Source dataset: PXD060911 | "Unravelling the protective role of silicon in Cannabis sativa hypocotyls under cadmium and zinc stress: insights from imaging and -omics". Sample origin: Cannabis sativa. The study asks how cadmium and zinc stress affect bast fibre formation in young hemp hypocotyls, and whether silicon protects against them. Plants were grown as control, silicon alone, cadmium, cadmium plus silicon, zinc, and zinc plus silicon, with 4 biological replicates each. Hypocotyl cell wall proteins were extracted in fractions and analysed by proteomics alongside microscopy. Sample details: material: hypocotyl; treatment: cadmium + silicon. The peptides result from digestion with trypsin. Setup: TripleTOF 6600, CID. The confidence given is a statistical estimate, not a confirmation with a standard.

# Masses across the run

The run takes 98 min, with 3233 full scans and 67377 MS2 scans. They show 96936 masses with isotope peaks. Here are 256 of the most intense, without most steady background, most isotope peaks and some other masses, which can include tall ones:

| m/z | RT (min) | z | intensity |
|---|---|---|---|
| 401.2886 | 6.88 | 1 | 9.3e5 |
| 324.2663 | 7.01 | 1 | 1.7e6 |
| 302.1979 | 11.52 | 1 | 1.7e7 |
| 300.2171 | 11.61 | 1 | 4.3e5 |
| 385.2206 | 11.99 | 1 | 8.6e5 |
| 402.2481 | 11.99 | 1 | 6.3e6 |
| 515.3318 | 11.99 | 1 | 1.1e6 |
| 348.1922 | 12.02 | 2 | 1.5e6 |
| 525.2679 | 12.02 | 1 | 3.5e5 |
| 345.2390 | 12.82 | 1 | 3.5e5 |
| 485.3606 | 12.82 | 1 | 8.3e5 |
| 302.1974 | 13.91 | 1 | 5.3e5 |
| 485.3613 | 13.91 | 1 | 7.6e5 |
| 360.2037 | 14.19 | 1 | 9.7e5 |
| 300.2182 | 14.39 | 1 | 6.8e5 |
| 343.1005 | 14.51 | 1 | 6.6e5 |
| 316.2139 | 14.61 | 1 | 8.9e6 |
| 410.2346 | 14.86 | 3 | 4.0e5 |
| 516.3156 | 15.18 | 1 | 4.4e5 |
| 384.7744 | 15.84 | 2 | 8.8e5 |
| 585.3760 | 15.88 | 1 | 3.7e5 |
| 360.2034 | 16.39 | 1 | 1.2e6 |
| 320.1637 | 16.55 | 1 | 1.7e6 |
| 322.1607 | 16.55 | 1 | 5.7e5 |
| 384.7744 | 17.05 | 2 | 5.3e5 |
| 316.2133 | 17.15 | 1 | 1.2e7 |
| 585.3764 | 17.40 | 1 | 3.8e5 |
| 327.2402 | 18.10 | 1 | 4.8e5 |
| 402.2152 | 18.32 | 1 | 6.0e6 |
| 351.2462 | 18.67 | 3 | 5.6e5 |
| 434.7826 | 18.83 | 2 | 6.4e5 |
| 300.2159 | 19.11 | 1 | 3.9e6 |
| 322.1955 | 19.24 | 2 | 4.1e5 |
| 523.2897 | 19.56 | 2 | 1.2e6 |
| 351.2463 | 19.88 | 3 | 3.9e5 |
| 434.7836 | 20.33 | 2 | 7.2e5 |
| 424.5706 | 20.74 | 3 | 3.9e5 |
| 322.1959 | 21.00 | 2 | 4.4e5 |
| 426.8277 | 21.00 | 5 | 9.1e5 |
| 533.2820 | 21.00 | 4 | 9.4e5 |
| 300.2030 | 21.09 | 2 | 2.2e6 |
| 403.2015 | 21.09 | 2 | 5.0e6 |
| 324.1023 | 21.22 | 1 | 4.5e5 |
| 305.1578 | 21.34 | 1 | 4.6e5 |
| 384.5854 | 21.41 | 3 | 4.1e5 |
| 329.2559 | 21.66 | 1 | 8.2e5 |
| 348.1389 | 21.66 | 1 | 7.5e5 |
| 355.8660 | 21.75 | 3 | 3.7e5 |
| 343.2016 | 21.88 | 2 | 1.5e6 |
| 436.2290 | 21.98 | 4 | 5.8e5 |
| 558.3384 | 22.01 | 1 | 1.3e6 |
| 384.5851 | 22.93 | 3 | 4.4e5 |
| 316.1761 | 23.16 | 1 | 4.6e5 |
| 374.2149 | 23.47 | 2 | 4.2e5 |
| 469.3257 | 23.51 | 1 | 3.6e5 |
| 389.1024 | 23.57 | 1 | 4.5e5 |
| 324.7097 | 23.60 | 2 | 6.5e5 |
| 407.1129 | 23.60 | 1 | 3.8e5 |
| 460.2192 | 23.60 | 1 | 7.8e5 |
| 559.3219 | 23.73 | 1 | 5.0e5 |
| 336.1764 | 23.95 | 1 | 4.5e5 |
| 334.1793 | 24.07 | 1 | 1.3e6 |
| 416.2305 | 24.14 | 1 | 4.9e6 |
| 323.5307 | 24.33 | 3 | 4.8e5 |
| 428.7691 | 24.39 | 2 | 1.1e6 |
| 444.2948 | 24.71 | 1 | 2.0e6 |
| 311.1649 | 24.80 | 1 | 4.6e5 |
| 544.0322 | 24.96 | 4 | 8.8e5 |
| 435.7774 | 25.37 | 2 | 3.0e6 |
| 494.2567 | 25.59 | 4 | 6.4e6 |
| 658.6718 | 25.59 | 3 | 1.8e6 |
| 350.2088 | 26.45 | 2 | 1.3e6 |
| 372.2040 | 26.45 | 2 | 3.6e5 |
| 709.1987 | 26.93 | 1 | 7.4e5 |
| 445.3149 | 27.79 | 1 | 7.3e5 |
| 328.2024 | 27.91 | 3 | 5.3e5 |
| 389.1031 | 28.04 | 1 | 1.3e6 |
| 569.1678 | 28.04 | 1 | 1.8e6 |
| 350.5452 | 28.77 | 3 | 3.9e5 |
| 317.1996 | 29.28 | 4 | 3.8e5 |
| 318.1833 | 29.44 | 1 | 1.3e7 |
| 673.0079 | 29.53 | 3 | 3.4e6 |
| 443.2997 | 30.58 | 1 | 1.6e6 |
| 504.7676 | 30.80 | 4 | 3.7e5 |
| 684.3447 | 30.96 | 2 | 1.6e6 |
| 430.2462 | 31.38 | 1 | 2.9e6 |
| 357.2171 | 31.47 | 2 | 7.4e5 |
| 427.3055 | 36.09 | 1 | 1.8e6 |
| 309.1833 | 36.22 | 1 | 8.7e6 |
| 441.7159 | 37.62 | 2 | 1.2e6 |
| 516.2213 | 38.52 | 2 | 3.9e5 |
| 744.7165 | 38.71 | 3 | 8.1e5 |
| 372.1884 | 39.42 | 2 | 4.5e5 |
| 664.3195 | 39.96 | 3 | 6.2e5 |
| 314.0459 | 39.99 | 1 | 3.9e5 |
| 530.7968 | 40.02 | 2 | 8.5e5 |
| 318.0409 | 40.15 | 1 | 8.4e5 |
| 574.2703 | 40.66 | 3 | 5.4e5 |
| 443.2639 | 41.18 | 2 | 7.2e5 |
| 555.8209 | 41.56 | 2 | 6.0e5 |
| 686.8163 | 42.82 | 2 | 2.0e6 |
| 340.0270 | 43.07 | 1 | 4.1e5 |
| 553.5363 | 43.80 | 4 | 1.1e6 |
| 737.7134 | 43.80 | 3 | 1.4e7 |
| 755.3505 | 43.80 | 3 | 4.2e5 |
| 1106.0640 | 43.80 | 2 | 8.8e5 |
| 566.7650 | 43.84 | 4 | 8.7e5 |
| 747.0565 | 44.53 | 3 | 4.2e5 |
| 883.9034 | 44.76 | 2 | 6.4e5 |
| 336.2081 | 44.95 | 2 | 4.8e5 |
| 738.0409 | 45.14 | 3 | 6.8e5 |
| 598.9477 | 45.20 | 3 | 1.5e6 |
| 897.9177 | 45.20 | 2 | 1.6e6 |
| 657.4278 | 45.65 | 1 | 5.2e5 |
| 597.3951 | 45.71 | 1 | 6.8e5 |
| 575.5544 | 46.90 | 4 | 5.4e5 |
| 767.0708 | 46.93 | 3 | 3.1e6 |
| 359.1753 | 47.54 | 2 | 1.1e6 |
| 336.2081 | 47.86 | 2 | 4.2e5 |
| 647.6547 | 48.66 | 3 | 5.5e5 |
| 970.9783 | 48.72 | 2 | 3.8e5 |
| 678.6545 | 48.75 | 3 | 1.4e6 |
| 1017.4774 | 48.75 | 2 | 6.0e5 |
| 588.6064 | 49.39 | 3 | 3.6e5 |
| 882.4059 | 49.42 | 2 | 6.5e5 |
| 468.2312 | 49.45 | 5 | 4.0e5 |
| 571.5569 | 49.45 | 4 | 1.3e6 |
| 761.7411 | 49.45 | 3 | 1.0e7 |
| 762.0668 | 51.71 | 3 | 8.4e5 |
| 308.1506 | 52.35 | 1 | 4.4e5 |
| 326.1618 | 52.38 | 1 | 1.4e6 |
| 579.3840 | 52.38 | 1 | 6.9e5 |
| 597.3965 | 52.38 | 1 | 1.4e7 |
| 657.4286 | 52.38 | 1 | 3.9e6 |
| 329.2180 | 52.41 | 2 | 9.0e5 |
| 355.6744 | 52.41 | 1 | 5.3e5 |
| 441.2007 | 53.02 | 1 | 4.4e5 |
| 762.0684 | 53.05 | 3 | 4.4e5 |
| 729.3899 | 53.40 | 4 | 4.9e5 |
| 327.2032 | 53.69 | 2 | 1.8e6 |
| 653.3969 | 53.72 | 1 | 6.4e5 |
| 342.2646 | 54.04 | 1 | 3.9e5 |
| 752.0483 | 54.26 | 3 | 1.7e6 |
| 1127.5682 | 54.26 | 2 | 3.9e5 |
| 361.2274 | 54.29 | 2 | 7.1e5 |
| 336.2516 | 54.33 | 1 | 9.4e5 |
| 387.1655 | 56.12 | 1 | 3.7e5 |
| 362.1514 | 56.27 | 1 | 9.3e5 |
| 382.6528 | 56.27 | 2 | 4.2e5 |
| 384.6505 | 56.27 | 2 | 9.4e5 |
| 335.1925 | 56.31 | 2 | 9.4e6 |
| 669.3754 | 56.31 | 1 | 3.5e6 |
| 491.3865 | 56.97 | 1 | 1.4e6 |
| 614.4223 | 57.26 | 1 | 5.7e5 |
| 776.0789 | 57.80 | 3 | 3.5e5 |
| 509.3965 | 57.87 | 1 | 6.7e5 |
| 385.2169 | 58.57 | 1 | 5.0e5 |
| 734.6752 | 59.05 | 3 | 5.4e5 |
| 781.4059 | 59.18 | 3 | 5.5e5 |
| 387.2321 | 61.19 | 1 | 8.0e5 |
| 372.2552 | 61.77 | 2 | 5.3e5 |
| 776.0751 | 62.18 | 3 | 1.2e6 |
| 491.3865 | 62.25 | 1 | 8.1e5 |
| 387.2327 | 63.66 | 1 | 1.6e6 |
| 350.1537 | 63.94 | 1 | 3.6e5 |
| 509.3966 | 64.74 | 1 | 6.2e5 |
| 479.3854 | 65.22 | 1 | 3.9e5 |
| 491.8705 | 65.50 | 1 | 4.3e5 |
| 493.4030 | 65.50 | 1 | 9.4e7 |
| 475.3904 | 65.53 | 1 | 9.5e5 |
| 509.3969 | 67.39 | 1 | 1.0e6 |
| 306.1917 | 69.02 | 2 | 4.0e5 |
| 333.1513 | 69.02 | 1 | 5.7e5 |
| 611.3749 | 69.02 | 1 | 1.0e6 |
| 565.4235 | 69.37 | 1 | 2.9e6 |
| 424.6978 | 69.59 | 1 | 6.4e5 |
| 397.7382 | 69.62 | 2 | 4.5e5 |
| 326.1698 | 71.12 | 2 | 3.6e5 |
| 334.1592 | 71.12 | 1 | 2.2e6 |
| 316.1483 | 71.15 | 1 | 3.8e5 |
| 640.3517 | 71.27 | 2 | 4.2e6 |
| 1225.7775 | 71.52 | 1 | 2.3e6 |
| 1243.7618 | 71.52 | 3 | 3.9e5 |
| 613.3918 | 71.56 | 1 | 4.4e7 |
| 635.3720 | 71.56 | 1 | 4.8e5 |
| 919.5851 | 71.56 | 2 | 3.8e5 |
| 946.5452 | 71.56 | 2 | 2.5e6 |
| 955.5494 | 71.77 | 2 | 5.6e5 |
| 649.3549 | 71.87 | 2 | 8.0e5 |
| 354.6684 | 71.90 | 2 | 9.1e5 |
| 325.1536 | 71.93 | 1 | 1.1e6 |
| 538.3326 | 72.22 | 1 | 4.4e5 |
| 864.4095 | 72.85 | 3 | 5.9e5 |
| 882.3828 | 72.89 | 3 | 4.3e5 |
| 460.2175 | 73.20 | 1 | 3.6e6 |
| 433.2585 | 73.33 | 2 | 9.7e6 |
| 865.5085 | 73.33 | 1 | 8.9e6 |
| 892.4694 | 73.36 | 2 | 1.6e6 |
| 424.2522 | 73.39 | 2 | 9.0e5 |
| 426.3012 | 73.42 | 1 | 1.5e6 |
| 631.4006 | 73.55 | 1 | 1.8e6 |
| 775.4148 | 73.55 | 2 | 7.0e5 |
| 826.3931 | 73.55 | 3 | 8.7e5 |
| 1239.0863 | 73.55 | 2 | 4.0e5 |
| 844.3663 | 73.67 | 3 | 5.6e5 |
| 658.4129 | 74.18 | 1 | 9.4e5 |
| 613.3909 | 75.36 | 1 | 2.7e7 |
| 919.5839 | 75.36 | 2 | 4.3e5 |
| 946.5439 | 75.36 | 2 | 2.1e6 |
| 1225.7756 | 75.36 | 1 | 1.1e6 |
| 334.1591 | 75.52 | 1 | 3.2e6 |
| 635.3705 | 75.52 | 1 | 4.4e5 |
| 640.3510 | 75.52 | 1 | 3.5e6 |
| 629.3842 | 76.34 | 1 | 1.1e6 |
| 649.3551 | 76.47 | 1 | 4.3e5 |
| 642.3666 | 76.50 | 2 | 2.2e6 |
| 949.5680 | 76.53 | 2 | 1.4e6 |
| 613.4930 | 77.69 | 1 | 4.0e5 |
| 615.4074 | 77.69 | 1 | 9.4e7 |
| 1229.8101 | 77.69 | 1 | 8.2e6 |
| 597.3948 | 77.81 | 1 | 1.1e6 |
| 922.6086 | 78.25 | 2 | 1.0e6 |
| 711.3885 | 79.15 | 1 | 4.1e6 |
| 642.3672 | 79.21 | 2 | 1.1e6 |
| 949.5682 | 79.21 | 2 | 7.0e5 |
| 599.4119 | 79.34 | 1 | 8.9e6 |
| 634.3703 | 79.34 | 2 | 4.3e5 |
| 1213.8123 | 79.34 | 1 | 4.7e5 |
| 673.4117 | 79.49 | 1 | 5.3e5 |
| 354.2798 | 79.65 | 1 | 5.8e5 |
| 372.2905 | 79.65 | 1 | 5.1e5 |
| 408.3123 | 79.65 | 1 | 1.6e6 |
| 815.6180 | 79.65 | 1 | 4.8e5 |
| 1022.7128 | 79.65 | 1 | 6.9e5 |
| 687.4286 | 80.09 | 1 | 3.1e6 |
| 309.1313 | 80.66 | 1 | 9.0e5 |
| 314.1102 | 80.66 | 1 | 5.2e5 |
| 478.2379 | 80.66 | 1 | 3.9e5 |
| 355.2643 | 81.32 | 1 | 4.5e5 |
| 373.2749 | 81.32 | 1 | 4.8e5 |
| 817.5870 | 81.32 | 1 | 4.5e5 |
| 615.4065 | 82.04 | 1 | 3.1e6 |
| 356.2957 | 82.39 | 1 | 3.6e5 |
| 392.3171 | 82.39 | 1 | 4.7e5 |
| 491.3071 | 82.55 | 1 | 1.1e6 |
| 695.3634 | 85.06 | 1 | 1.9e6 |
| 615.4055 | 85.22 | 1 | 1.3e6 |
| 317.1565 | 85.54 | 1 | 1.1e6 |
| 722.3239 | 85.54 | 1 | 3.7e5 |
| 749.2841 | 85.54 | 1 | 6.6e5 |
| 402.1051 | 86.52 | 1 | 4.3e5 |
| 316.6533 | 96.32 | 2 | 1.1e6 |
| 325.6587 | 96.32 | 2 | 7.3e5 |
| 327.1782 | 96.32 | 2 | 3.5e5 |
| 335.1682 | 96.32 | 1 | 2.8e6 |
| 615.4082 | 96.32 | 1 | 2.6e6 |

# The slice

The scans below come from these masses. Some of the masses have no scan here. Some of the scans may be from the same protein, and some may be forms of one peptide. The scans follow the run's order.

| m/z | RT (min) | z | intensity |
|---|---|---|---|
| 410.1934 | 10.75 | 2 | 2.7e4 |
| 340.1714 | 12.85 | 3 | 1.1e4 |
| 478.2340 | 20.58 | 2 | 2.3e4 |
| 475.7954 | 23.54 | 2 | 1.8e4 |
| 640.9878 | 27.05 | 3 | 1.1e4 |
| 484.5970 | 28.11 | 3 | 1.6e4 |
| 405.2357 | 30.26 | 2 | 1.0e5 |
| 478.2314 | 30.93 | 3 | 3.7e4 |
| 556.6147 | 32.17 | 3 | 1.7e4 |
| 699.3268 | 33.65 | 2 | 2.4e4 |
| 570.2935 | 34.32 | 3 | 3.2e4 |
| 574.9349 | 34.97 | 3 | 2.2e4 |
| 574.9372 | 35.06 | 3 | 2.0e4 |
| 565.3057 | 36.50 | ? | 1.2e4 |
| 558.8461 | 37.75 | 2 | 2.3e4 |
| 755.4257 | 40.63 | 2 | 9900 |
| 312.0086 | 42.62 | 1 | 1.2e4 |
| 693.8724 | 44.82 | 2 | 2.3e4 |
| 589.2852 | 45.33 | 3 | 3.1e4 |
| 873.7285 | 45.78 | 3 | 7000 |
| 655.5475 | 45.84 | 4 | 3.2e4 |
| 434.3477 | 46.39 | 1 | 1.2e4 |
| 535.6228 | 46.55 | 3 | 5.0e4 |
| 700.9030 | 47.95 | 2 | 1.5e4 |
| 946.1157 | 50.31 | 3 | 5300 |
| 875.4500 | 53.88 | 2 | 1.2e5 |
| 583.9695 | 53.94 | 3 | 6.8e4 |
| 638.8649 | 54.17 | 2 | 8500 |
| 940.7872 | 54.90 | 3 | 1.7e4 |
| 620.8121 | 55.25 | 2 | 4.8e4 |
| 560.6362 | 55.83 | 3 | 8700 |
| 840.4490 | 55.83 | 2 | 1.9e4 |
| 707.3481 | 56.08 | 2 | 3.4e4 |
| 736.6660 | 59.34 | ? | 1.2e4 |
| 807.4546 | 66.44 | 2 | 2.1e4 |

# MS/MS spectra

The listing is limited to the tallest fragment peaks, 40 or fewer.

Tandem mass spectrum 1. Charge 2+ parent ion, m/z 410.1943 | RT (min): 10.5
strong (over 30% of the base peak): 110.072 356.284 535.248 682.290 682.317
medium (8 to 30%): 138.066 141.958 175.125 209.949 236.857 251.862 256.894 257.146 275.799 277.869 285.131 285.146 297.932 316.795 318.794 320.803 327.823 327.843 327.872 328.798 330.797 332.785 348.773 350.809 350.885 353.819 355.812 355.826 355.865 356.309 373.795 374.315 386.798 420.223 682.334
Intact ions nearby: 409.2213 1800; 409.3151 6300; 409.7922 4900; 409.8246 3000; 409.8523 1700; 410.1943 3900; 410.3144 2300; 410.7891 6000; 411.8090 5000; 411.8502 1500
Assignment: HFDSASR (prob. 0.90)
Matched peaks:
535.248	y5+
682.317	y6+
110.072	imm H
420.223	y4+
285.131	b2+

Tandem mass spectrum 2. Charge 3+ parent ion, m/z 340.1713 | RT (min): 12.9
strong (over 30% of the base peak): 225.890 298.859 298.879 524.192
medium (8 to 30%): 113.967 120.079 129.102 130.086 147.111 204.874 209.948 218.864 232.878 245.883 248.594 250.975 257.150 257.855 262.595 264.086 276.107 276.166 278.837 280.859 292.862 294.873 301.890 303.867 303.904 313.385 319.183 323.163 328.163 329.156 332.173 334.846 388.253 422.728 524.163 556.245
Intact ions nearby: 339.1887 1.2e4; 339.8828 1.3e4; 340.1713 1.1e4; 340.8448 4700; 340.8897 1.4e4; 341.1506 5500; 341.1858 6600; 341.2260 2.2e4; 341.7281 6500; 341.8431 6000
Assignment: HFVGDGGTTK (prob. 0.60) or another sequence or form (prob. 0.40)
Matched peaks:
120.079	imm F
129.102	y1-H2O+
556.245	b5+
130.086	y1-NH3+
147.111	y1+

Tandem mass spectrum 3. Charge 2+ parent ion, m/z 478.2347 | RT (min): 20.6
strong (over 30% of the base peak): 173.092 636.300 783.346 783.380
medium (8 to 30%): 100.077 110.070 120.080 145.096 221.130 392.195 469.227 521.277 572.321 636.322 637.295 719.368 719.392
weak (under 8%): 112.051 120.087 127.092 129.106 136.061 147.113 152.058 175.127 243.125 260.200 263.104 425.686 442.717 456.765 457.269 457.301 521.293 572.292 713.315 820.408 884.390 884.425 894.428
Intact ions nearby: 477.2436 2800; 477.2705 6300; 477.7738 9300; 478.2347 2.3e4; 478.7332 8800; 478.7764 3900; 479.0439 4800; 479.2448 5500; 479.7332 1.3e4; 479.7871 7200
Assignment: ATFDNM(ox)LK (prob. 0.98)
Matched peaks:
783.380	y6+
636.300	y5+
173.092	b2+
145.096	a2+
521.277	y4+
120.080	imm F
392.195	y6++
469.227	parent-H2O++
263.104	int(FD)
147.113	y1+
442.717	y7++
260.200	y2+
884.425	y7+

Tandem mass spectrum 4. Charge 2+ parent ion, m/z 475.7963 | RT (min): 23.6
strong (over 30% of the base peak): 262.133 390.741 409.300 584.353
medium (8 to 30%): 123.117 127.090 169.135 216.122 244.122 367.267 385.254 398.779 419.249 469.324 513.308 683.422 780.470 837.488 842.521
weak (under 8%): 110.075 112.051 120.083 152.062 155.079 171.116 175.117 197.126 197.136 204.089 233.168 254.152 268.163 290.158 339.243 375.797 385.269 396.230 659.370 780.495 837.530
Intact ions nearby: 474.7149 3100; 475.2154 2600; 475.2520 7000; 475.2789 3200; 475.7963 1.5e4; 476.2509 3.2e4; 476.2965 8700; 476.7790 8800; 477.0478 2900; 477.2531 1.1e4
Assignment: LGPVAQPIR (prob. 0.99)
Matched peaks:
584.353	y5+
390.741	y7++
683.422	y6+
837.488	y8+
169.135	int(PV-CO)
385.254	y3+
419.249	y8++
513.308	y4+
780.470	y7+
155.079	int(GP)
268.163	b3+
197.126	int(PV)
175.117	y1+
171.116	b2+

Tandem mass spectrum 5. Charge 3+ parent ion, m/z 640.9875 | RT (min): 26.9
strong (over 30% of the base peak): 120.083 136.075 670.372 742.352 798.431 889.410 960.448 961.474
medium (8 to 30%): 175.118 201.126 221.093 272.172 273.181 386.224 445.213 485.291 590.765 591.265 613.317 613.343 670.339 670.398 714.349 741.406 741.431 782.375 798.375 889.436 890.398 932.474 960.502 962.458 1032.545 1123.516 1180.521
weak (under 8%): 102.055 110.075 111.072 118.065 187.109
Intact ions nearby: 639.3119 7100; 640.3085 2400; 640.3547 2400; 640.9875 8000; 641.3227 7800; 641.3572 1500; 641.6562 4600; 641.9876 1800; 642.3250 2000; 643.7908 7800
Assignment: RVNADGEFAYGAGQVNPR (prob. 0.99)
Matched peaks:
798.431	y8+
742.352	b7+
960.448	b9+
889.410	b8+
670.372	y6+
120.083	imm F
961.474	y9+
136.075	imm Y
485.291	y4+
741.406	y7+
1123.516	b10+
613.343	y5+
272.172	y2+
591.265	b11++ isotope
613.317	b6+
175.118	y1+
221.093	int(YG)
445.213	b8++
590.765	b11++
1180.521	b11+
102.055	imm E

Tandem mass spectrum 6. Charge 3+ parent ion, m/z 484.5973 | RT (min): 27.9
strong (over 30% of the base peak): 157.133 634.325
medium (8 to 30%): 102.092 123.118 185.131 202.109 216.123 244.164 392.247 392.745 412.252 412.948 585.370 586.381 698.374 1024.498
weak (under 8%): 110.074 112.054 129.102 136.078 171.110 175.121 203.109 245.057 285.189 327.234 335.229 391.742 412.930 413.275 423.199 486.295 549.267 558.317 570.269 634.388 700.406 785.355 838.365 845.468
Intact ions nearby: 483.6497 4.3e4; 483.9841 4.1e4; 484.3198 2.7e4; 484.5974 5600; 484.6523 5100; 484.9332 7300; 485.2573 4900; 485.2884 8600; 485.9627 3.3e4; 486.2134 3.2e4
Assignment: AIGIDHFGASAPAPK (prob. 0.90)
Matched peaks:
634.325	y13++
157.133	a2+
698.374	y8+
412.252	y4+
185.131	b2+
244.164	y2+
845.468	y9+
110.074	imm H
129.102	y1-H2O+
171.110	int(IG)
423.199	int(GIDH)
549.267	y11++

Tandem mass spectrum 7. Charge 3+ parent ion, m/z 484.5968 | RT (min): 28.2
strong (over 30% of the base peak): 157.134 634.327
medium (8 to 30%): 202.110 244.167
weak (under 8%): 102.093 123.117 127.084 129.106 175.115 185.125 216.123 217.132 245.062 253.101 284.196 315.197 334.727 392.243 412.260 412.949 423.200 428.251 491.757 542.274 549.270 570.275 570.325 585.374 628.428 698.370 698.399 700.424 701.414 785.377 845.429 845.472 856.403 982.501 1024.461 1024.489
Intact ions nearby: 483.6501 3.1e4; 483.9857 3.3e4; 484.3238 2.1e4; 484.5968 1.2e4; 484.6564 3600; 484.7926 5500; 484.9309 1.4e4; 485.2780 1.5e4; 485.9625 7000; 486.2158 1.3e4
Same precursor as scan 6 and at about the same time. The peaks in common include that scan's b2+, y2+, y4+, y8+, y11++ and y13++.
Assignment: AIGIDHFGASAPAPK (prob. 0.99)
Matched peaks:
634.327	y13++
157.134	a2+
244.167	y2+
698.370	y8+
412.260	y4+
185.125	b2+
423.200	int(GIDH)
491.757	y10++
549.270	y11++
284.196	int(IGI)
570.325	y6+
982.501	y10+
315.197	y3+

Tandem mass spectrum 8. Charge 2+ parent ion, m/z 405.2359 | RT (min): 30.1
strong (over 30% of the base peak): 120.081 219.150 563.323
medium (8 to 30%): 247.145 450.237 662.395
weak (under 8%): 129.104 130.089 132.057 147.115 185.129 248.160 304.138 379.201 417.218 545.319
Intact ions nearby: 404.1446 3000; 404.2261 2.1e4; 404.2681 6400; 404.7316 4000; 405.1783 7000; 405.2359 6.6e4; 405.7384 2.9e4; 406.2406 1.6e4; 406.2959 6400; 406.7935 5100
Assignment: FVIAMTK (prob. 0.90) or FVLAMTK (prob. 0.05)
These differ only by I and L, which have the same mass.
Matched peaks under the best match:
563.323	y5+
219.150	a2+
120.081	imm F
247.145	b2+
450.237	y4+
662.395	y6+
248.160	y2+
379.201	y3+
417.218	int(IAMT)
545.319	y5-H2O+
129.104	y1-H2O+
130.089	y1-NH3+
147.115	y1+
185.129	int(IA)

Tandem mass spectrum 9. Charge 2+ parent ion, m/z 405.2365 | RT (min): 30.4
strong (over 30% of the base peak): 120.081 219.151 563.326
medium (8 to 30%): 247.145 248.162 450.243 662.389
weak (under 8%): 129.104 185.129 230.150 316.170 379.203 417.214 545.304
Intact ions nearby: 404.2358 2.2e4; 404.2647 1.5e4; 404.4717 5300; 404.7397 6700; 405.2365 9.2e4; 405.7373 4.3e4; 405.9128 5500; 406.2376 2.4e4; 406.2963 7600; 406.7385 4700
Same precursor as scan 8 and at about the same time. Shared peaks include scan 8's b2+, y2+, y3+, y4+, y5+ and y6+.
Assignment: FVIAMTK (prob. 0.90) or FVLAMTK (prob. 0.05)
These differ only by I and L, which have the same mass.
Matched peaks under the best match:
563.326	y5+
219.151	a2+
120.081	imm F
247.145	b2+
450.243	y4+
662.389	y6+
248.162	y2+
379.203	y3+
185.129	int(IA)
230.150	y2-H2O+
129.104	y1-H2O+
316.170	int(IAM)

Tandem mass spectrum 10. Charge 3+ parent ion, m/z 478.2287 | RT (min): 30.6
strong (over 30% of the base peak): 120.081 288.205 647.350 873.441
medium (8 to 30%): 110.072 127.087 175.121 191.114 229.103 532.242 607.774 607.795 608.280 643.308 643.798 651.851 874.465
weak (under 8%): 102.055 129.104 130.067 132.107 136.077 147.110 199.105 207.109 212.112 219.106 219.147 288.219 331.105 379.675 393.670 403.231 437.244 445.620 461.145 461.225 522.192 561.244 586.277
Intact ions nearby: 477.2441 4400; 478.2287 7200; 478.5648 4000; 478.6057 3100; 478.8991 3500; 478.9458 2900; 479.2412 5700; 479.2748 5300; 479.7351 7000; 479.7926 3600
Assignment: FAM(ox)GHPEPFDLR (prob. 0.98)
Matched peaks:
120.081	imm F
288.205	y2+
647.350	y5+
873.441	y7+
643.308	y11++
110.072	imm H
607.795	y10++
175.121	y1+
102.055	imm E
403.231	y3+
393.670	b7++

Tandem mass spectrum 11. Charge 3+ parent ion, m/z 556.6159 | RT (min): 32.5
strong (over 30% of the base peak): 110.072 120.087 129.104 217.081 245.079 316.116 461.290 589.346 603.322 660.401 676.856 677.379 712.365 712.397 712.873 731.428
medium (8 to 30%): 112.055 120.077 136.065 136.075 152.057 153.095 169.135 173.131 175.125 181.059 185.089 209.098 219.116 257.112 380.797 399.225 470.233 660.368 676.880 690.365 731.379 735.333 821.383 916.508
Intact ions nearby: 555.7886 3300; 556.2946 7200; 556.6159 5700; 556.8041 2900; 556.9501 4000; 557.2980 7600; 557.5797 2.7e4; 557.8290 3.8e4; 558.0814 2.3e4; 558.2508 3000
Assignment: DEAFFAANAAAQASRK (prob. 0.99)
Matched peaks:
245.079	b2+
316.116	b3+
603.322	y12++
217.081	a2+
731.428	y7+
129.104	y1-H2O+
589.346	y5+
712.873	y14++ isotope
461.290	y4+
676.856	y13++
712.365	y14++
219.116	int(AF)
660.368	y6+
916.508	y9+

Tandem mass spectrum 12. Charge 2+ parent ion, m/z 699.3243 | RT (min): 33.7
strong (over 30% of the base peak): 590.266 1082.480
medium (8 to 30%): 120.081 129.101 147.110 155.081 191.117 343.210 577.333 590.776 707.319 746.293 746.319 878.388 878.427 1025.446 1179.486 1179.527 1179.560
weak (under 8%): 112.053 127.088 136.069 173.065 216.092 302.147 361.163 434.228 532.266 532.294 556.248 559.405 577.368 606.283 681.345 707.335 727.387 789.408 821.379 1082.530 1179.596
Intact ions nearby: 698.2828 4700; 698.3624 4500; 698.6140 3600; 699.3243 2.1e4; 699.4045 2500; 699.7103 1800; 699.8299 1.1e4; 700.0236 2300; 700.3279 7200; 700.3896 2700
Assignment: AFPGFGNTGDDATK (prob. 0.99)
Matched peaks:
590.266	y12++
1082.480	y11+
191.117	a2+
155.081	int(PG)
1179.527	y12+
1025.446	y10+
120.081	imm F
878.388	y9+
129.101	y1-H2O+
147.110	y1+
707.319	y7+
127.088	int(PG-CO)
821.379	y8+
434.228	y4+
606.283	y6+

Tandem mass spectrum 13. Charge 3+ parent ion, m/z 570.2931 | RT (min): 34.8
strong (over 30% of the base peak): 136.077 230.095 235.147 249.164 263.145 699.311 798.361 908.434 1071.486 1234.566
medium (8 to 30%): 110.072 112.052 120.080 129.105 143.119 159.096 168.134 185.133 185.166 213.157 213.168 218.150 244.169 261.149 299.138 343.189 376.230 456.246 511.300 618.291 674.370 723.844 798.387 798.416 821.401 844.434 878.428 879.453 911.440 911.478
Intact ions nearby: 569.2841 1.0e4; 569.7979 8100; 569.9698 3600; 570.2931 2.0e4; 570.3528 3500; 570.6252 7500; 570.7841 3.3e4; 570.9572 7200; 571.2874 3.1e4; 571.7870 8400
Assignment: VYIVYYSM(ox)YGHVAK (prob. 0.99)
Matched peaks:
136.077	imm Y
235.147	a2+
1071.486	y9+
908.434	y8+
1234.566	y10+
844.434	y8-CH4SO+
511.300	y5+
110.072	imm H
218.150	y2+
674.370	y6+
376.230	b3+
821.401	y7+

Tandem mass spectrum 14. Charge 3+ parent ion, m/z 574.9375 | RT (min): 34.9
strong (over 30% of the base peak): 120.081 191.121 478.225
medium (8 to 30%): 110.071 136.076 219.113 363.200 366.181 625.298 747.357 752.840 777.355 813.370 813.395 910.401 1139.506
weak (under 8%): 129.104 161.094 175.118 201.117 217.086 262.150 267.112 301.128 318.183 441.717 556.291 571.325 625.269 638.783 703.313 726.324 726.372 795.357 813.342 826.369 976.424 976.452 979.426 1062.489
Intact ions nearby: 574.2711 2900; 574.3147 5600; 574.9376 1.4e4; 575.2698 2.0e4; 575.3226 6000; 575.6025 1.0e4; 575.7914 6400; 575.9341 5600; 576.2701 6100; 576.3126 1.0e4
Assignment: AFVEHYYSTFDTSR (prob. 0.99)
Matched peaks:
120.081	imm F
478.225	y4+
191.121	a2+
1139.506	y9+
625.298	y5+
136.076	imm Y
752.840	y12++
747.357	b6+
219.113	b2+
110.071	imm H
363.200	y3+
813.370	y7+
910.401	b7+
976.424	y8+
979.426	b8-H2O+
638.783	y10++
795.357	y7-H2O+
301.128	int(HY)
262.150	y2+
318.183	b3+
703.313	y11++
826.369	y13++
175.118	y1+

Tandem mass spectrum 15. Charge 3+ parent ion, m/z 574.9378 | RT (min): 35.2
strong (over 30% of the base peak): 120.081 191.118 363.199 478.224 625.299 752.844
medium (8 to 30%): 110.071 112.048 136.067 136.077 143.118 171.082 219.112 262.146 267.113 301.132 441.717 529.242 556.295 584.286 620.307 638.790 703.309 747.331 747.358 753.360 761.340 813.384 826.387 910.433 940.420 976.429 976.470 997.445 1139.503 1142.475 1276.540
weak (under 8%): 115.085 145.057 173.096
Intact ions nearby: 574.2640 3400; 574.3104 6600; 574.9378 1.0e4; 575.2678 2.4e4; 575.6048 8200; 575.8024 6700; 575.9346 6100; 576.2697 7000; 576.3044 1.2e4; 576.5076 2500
The same precursor as scan 14 and at about the same time. Shared peaks include that scan's y5+, y7+, y8+, y9+, y10++, y11++, y12++ and y13++.
Assignment: AFVEHYYSTFDTSR (prob. 0.99)
Matched peaks:
120.081	imm F
478.224	y4+
625.299	y5+
191.118	a2+
363.199	y3+
752.844	y12++
747.358	b6+
976.429	y8+
1139.503	y9+
813.384	y7+
136.077	imm Y
110.071	imm H
267.113	int(EH)
529.242	int(VEHY)
638.790	y10++
301.132	int(HY)
219.112	b2+
910.433	b7+
556.295	a5+
584.286	b5+
703.309	y11++
826.387	y13++
997.445	b8+
1276.540	y10+
173.096	y3-H2O++

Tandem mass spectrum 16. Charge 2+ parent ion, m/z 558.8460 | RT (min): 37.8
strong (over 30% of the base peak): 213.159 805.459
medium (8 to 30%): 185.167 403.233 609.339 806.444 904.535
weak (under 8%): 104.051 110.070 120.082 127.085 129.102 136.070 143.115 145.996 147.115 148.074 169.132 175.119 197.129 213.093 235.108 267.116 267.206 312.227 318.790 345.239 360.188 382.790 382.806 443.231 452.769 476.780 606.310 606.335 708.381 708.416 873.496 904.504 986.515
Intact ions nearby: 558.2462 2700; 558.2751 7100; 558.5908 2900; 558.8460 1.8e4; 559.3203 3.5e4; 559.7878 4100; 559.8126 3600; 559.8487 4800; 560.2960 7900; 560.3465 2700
Assignment: LVVPVYTAVR (prob. 0.99)
Matched peaks:
805.459	y7+
213.159	b2+
403.233	y7++
609.339	y5+
904.535	y8+
185.167	a2+
169.132	int(VP-CO)
197.129	int(VP)
312.227	b3+
708.416	y6+
175.119	y1+
452.769	y8++

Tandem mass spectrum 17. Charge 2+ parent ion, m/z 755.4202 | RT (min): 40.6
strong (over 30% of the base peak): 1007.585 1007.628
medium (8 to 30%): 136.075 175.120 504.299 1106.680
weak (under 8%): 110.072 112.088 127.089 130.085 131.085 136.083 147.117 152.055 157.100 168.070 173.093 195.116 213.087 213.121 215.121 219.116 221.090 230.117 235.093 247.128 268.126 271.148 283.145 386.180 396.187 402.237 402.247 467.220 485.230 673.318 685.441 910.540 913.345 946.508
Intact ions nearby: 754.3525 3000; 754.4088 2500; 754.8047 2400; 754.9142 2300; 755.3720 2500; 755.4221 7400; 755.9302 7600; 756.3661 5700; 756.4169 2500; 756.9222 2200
Assignment: ATGSSVPPQGLLGLGR (prob. 0.70) or another sequence or form (prob. 0.30)
Matched peaks:
1007.585	y10+
1106.680	y11+
504.299	y10++
175.120	y1+
173.093	b2+
485.230	b6-H2O+
910.540	y9+
402.247	y4+
685.441	y7+
112.088	imm R-NH3
230.117	b3+

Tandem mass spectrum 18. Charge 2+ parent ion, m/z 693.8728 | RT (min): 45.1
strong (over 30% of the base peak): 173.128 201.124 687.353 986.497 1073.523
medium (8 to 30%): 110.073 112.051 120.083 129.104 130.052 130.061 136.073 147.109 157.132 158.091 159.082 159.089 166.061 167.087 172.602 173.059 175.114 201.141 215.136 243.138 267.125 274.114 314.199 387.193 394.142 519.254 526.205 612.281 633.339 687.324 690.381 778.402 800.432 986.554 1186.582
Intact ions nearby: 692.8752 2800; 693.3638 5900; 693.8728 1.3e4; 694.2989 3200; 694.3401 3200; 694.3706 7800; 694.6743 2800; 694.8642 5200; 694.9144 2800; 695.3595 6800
Assignment: SIISGELPAGWEK (prob. 0.99)
Matched peaks:
687.353	y6+
1073.523	y10+
173.128	a2+
201.124	b2+
986.497	y9+
129.104	y1-H2O+
519.254	y4+
800.432	y7+
159.089	imm W

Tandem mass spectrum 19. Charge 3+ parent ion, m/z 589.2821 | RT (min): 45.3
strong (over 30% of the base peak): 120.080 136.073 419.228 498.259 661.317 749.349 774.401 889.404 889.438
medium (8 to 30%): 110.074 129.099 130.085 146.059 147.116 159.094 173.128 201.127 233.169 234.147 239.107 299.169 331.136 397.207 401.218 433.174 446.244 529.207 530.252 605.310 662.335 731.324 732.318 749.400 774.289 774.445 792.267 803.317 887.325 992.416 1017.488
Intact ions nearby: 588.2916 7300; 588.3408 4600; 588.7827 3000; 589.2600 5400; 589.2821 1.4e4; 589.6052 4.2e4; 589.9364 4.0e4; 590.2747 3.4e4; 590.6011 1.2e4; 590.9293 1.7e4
Assignment: QGLFTSDQDLYTYSK (prob. 0.99)
Matched peaks:
749.349	b7+
661.317	y5+
498.259	y4+
889.438	y7+
120.080	imm F
419.228	int(GLFT)
136.073	imm Y
774.401	y6+
731.324	b7-H2O+
234.147	y2+
299.169	b3+
397.207	y3+
130.085	y1-NH3+
992.416	b9+
1017.488	y8+
446.244	b4+
530.252	b5-NH3+
732.318	b7-NH3+

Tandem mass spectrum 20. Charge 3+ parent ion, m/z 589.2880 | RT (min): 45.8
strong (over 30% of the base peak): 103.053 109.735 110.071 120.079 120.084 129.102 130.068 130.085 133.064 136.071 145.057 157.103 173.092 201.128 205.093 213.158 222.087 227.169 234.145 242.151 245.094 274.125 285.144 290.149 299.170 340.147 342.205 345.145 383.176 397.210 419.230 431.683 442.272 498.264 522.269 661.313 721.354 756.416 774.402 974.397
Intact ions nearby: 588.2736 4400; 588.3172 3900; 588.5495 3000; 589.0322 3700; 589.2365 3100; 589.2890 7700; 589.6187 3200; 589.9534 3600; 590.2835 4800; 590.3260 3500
The same precursor as scan 19. Shared peaks include scan 19's b3+, y2+, y3+, y4+, y5+ and y6+.
Assignment: QGLFTSDQDLYTYSK (prob. 0.90)
Matched peaks:
129.102	y1-H2O+
498.264	y4+
120.079	imm F
234.145	y2+
661.313	y5+
299.170	b3+
774.402	y6+
130.085	y1-NH3+
397.210	y3+
419.230	int(GLFT)

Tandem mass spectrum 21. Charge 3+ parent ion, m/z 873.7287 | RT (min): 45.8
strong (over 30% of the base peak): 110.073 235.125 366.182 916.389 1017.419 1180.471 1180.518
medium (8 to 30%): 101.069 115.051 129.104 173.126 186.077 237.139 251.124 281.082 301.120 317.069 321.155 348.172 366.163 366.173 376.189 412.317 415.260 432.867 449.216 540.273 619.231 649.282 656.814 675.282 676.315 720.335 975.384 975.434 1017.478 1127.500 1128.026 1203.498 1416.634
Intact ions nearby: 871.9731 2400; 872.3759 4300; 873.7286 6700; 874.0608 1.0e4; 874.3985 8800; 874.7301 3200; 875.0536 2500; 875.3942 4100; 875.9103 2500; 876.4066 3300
Assignment: LDHPADLYDYHVYTSSSDMFSR (prob. 0.90)
Matched peaks:
110.073	imm H
1180.471	y10+
1017.419	y9+
916.389	y8+
1127.500	y19++
1416.634	y12+
348.172	b3-H2O+
366.173	b3+
649.282	b6+
720.335	b12++

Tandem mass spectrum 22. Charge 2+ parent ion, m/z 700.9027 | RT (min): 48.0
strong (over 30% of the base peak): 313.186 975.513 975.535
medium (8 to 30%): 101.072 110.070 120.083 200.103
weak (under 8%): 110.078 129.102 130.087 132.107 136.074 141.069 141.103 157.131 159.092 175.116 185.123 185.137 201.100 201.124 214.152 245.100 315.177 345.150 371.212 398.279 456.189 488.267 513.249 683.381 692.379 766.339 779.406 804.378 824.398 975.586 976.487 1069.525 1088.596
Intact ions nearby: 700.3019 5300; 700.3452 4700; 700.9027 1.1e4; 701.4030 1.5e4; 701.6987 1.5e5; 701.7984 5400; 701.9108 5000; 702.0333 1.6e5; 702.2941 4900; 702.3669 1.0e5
Assignment: IAQIPVSEAFLGR (prob. 0.90)
Matched peaks:
975.535	y9+
313.186	b3+
101.072	imm Q
200.103	int(AQ)
120.083	imm F
779.406	y7+
488.267	y9++
157.131	a2+
1088.596	y10+
692.379	y6+
175.116	y1+

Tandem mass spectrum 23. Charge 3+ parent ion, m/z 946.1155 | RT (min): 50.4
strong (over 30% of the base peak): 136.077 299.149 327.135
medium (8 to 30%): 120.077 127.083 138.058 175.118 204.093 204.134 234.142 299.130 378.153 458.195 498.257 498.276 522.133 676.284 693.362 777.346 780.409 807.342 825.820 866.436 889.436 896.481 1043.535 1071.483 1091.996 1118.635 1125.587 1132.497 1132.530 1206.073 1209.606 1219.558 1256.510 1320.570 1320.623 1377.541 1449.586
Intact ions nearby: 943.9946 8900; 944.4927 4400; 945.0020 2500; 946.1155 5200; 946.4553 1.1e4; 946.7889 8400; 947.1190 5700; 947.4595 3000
Against scan 19, this peptide measures about 1070.50 Da heavier. Shared peaks include that scan's y2+, y4+ and y7+.
Assignment: YYVDLM(ox)NRQGLFTSDQDLYTYSK (prob. 0.90)
Matched peaks:
136.077	imm Y
327.135	b2+
234.142	y2+
498.257	y4+
1206.073	y20++
1219.558	y10+
889.436	y7+
1071.483	b8+
1091.996	y18++
1132.530	y9+
1320.570	y11+

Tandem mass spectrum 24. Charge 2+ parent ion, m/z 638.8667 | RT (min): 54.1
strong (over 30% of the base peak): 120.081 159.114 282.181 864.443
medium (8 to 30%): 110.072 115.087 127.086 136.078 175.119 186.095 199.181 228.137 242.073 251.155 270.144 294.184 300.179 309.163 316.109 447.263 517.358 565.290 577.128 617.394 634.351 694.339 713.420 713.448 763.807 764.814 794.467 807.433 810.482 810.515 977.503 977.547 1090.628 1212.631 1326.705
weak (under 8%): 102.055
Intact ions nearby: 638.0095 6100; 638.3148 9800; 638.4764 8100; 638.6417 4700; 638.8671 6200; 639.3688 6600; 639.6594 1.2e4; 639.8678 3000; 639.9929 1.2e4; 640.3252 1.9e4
Assignment: VSLIGIEGDVFK (prob. 0.99)
Matched peaks:
864.443	y8+
282.181	b3-H2O+
120.081	imm F
159.114	a2+
294.184	y2+
565.290	y5+
694.339	y6+
1090.628	y10+
807.433	y7+
977.547	y9+
102.055	imm E

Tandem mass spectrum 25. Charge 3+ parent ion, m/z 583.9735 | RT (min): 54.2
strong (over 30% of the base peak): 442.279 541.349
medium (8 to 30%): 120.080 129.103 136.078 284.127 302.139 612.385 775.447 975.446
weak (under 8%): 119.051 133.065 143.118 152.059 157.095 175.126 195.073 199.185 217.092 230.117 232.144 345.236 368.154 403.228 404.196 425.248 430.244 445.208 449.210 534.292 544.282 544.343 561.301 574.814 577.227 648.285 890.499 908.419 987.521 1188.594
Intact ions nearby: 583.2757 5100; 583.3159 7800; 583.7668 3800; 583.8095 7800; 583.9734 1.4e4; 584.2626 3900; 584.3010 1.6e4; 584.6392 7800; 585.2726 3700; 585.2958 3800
Assignment: DSVFLSGGPDYAVPLGR (prob. 0.99)
Matched peaks:
442.279	y4+
541.349	y5+
612.385	y6+
284.127	b3-H2O+
120.080	imm F
136.078	imm Y
775.447	y7+
975.446	b10+
302.139	b3+
1188.594	y12+
232.144	y2+
449.210	b4+
425.248	y4-NH3+
544.282	b5-H2O+
987.521	y9+

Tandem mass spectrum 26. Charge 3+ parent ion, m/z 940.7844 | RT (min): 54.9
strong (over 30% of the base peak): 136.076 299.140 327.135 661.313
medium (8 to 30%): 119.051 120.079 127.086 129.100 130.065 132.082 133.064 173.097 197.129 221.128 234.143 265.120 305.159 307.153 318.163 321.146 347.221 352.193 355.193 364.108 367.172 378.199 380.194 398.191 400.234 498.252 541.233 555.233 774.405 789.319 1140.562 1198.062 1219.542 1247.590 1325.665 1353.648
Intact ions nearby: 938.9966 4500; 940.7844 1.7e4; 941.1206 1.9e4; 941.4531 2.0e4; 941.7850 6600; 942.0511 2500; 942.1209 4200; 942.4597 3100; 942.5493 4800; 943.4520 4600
Against scan 23, the neutral mass is about 15.99 Da lighter. The peaks in common include scan 23's b2+, y2+, y4+ and y10+. Shifted by that mass, divided by the ion's charge: that scan's y20++ to 1198.062.
Assignment: YYVDLMNRQGLFTSDQDLYTYSK (prob. 0.90)
Matched peaks:
136.076	imm Y
299.140	a2+
327.135	b2+
661.313	y5+
774.405	y6+
1219.542	y10+
1247.590	y21++
120.079	imm F
498.252	y4+
1140.562	y19++
1325.665	a11+
129.100	y1-H2O+
541.233	b4+
1198.062	y20++
1353.648	b11+
234.143	y2+
378.199	int(LYT)

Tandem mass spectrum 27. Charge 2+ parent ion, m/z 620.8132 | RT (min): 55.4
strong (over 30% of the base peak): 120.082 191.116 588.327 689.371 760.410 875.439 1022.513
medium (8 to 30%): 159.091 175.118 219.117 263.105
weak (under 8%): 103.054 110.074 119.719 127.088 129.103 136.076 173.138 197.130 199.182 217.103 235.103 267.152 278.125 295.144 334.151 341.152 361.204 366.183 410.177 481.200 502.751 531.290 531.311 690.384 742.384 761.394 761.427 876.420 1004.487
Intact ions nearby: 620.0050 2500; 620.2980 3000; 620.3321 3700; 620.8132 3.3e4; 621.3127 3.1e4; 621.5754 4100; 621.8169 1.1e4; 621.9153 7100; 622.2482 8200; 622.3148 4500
Assignment: AFFDATGGLWR (prob. 0.99)
Matched peaks:
120.082	imm F
875.439	y8+
1022.513	y9+
760.410	y7+
689.371	y6+
191.116	a2+
588.327	y5+
219.117	b2+
263.105	int(FD)
159.091	imm W
175.118	y1+
481.200	b4+
361.204	y2+
502.751	y9-H2O++
1004.487	y9-H2O+
531.311	y4+
267.152	int(FF-CO)
295.144	int(FF)
366.183	b3+

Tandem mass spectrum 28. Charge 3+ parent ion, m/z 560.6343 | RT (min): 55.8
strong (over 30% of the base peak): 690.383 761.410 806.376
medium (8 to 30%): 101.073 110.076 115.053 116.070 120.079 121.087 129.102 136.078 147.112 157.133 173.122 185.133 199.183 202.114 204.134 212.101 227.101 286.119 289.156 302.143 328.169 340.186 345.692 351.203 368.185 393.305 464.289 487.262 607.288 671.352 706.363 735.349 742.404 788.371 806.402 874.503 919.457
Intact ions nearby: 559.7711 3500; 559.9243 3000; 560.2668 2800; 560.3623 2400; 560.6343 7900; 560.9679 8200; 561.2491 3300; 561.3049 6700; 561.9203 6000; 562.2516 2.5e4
Assignment: FAM(ox)LGAAGAIAPEIFGK (prob. 0.99)
Matched peaks:
690.383	y6+
761.410	y7+
806.376	b9+
120.079	imm F
735.349	b8+
607.288	b6+
129.102	y1-H2O+
874.503	y8+
204.134	y2+
351.203	y3+
464.289	y4+
788.371	b9-H2O+
147.112	y1+
671.352	b8-CH4SO+
919.457	b10+
227.101	int(PE)
340.186	int(PEI)
345.692	y6++

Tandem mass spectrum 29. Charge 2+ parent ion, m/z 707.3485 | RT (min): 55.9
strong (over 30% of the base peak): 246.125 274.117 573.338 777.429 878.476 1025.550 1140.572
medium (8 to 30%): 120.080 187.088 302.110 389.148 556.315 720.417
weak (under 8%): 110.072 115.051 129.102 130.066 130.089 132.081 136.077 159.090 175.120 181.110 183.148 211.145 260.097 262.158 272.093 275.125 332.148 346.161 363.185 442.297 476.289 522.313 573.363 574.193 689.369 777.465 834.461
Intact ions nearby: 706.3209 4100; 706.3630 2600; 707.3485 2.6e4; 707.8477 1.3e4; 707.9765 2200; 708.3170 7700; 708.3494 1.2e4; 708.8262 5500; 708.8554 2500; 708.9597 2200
Assignment: SWDFTGFPITSR (prob. 0.99)
Matched peaks:
878.476	y8+
1140.572	y10+
777.429	y7+
573.338	y5+
246.125	a2+
1025.550	y9+
274.117	b2+
389.148	b3+
120.080	imm F
720.417	y6+
556.315	y5-NH3+
175.120	y1+
476.289	y4+
159.090	imm W
211.145	int(PI)

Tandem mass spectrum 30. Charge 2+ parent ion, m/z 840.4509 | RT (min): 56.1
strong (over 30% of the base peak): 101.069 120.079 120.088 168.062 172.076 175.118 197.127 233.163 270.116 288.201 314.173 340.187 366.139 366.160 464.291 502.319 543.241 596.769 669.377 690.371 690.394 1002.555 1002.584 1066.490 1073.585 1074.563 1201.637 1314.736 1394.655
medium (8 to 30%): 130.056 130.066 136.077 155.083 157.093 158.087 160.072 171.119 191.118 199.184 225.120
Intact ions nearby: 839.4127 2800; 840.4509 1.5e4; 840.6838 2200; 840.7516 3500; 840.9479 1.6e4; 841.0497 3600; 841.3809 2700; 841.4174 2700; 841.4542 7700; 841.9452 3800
Assignment: FAM(ox)LGAAGAIAPEIFGK (prob. 0.90)
Matched peaks:
120.079	imm F
690.371	y6+
1201.637	y13+
1002.555	y10+
1073.585	y11+
366.139	b3+
464.291	y4+
1314.736	y14+
191.118	a2+

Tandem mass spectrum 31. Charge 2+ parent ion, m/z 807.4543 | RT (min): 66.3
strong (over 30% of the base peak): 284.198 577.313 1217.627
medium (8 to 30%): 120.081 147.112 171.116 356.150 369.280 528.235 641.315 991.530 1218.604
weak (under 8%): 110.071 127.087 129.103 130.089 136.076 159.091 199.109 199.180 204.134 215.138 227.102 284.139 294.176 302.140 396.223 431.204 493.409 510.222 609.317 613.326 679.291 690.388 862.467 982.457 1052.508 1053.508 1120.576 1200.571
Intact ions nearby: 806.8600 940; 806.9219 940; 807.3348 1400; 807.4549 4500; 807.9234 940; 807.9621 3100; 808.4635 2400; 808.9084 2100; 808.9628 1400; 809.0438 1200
Assignment: LGLIPEETALPWFK (prob. 0.99)
Matched peaks:
577.313	y4+
1217.627	y10+
284.198	b3+
991.530	y8+
120.081	imm F
641.315	int(PEETAL)
356.150	int(PEE)
171.116	b2+
147.112	y1+
528.235	int(PEETA)
129.103	y1-H2O+
159.091	imm W
690.388	y5+
294.176	y2+
227.102	int(PE)
284.139	int(PW)
862.467	y7+
1120.576	y9+
1200.571	y10-NH3+
609.317	y10++
199.109	int(PE-CO)

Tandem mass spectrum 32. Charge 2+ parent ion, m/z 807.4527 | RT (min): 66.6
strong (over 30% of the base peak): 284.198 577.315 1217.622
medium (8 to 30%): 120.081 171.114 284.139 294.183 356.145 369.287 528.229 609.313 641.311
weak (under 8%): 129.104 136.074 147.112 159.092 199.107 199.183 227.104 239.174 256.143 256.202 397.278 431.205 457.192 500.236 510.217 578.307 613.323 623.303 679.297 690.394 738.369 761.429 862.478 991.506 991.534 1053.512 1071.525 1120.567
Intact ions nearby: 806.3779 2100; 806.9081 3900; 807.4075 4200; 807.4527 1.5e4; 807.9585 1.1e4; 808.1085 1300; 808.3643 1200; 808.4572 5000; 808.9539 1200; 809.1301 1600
The same precursor as scan 31 and at about the same time. Shared peaks include that scan's y2+, y4+, y5+, y7+, y8+, y9+, y10+ and y10++.
Assignment: LGLIPEETALPWFK (prob. 0.99)
Matched peaks:
1217.622	y10+
577.315	y4+
284.198	b3+
369.287	a4+
284.139	int(PW)
120.081	imm F
356.145	int(PEE)
294.183	y2+
641.311	int(PEETAL)
528.229	int(PEETA)
171.114	b2+
609.313	y10++
227.104	int(PE)
690.394	y5+
1120.567	y9+
431.205	int(PWF)
991.534	y8+
862.478	y7+
129.104	y1-H2O+
199.107	int(PE-CO)
761.429	y6+
256.202	a3+
147.112	y1+
457.192	int(PEET)
256.143	int(PW-CO)
159.092	imm W
397.278	b4+

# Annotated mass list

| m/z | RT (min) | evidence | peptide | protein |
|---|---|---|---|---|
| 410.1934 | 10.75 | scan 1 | HFDSASR | non-reducing end alpha-L-arabinofuranosidase (A0A803QAR9) |
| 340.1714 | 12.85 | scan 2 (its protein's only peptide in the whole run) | HFVGDGGTTK (uncertain) | Uncharacterized protein (A0A7J6GPP7), if the peptide is right (rests on one peptide) |
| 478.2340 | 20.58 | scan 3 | ATFDNM(ox)LK | Chitin-binding type-1 domain-containing protein (A0A803RC93) |
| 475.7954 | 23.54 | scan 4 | LGPVAQPIR | a variant or close relative of Peptidase A1 domain-containing protein (A0A803NSL1) |
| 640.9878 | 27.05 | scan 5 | RVNADGEFAYGAGQVNPR | Uncharacterized protein (A0A7J6GV35) |
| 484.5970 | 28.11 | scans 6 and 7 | AIGIDHFGASAPAPK | DNA repair protein RAD51 homolog 3 (A0A7J6I0X7) |
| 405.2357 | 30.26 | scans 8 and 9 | FVIAMTK | Peroxidase (A0A803QU24) |
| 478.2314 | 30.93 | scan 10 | FAM(ox)GHPEPFDLR | non-reducing end alpha-L-arabinofuranosidase (A0A803QAR9) |
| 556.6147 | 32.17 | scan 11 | DEAFFAANAAAQASRK | 5-methyltetrahydropteroyltriglutamate--homocysteine S-methyltransferase (A0A7J6DW57) |
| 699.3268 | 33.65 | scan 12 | AFPGFGNTGDDATK | Chitin-binding type-1 domain-containing protein (A0A803RC93) |
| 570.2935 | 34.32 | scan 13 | VYIVYYSM(ox)YGHVAK | NAD(P)H dehydrogenase (quinone) (A0AB40E843) |
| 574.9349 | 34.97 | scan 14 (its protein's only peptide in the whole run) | AFVEHYYSTFDTSR | NTF2 domain-containing protein (A0AB40EDH1) (rests on one peptide) |
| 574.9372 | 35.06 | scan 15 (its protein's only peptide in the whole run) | AFVEHYYSTFDTSR | NTF2 domain-containing protein (A0AB40EDH1) (rests on one peptide) |
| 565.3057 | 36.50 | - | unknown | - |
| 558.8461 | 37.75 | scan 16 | LVVPVYTAVR | Peptidase A1 domain-containing protein (A0A803NSL1) |
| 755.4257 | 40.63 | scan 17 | ATGSSVPPQGLLGLGR (uncertain) | Peptidase A1 domain-containing protein (A0A803NSL1), if the peptide is right |
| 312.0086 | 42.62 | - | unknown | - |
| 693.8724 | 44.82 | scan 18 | SIISGELPAGWEK | DNA repair protein RAD51 homolog 3 (A0A7J6I0X7) |
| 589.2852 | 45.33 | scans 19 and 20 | QGLFTSDQDLYTYSK | Peroxidase (A0A803QU24) |
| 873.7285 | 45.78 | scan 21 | LDHPADLYDYHVYTSSSDMFSR | non-reducing end alpha-L-arabinofuranosidase (A0A803QAR9) |
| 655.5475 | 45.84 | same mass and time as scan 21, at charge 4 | LDHPADLYDYHVYTSSSDMFSR | non-reducing end alpha-L-arabinofuranosidase (A0A803QAR9) |
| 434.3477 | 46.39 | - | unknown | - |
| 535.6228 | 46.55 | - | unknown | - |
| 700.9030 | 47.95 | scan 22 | IAQIPVSEAFLGR | Photosystem II protein D1 (A0A7J6HYW8) |
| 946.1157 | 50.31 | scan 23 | YYVDLM(ox)NRQGLFTSDQDLYTYSK | Peroxidase (A0A803QU24) |
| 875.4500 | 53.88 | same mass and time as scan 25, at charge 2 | DSVFLSGGPDYAVPLGR | Peroxidase (A0A803QU24) |
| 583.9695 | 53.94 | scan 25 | DSVFLSGGPDYAVPLGR | Peroxidase (A0A803QU24) |
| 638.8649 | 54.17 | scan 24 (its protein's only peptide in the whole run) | VSLIGIEGDVFK | Bet v I/Major latex protein domain-containing protein (A0ABZ3NP34) (rests on one peptide) |
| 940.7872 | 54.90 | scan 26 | YYVDLMNRQGLFTSDQDLYTYSK | Peroxidase (A0A803QU24) |
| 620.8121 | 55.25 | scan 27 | AFFDATGGLWR | NAD(P)H dehydrogenase (quinone) (A0AB40E843) |
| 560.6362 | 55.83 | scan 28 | FAM(ox)LGAAGAIAPEIFGK | Chlorophyll a-b binding protein, chloroplastic (A0AB40E8I5) |
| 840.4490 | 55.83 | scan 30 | FAM(ox)LGAAGAIAPEIFGK | Chlorophyll a-b binding protein, chloroplastic (A0AB40E8I5) |
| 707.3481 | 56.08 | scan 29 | SWDFTGFPITSR | Uncharacterized protein (A0A7J6GV35) |
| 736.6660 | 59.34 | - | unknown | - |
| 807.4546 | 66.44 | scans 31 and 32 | LGLIPEETALPWFK | Chlorophyll a-b binding protein, chloroplastic (A0AB40E8I5) |

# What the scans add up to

- Scans 1, 10 and 21: 3 peptides of non-reducing end alpha-L-arabinofuranosidase (LOC115725031, A0A803QAR9). These scans cover residues 364-375, 420-441 and 444-450 of its 672 residues.
- Scans 3 and 12: 2 peptides of Chitin-binding type-1 domain-containing protein (A0A803RC93). These scans cover residues 76-83 and 107-120 of its 320 residues.
- Scans 4 and 16: 2 peptides of Peptidase A1 domain-containing protein (LOC115705455, A0A803NSL1) or of its close relatives. Scan 17 may belong here too.
- Scans 5 and 29: 2 peptides of Uncharacterized protein (F8388_006749, A0A7J6GV35). These scans cover residues 118-129 and 574-591 of its 770 residues.
- Scans 6, 7 and 18: 2 peptides of DNA repair protein RAD51 homolog 3 (G4B88_014004, A0A7J6I0X7). These scans cover residues 793-805 and 1093-1107 of its 1127 residues.
- Scans 8, 9, 19, 20, 23, 25 and 26: 4 peptides of Peroxidase (LOC115708240, A0A803QU24). These scans cover residues 160-176, 281-303 and 322-328 of its 370 residues.
- Scans 13 and 27: 2 peptides of NAD(P)H dehydrogenase (quinone) (LOC115707421, A0AB40E843). These scans cover residues 5-18 and 91-101 of its 203 residues.
- Scans 28, 30, 31 and 32: 2 peptides of Chlorophyll a-b binding protein, chloroplastic (LOC115720381, A0AB40E8I5). These scans cover residues 110-140 of its 277 residues.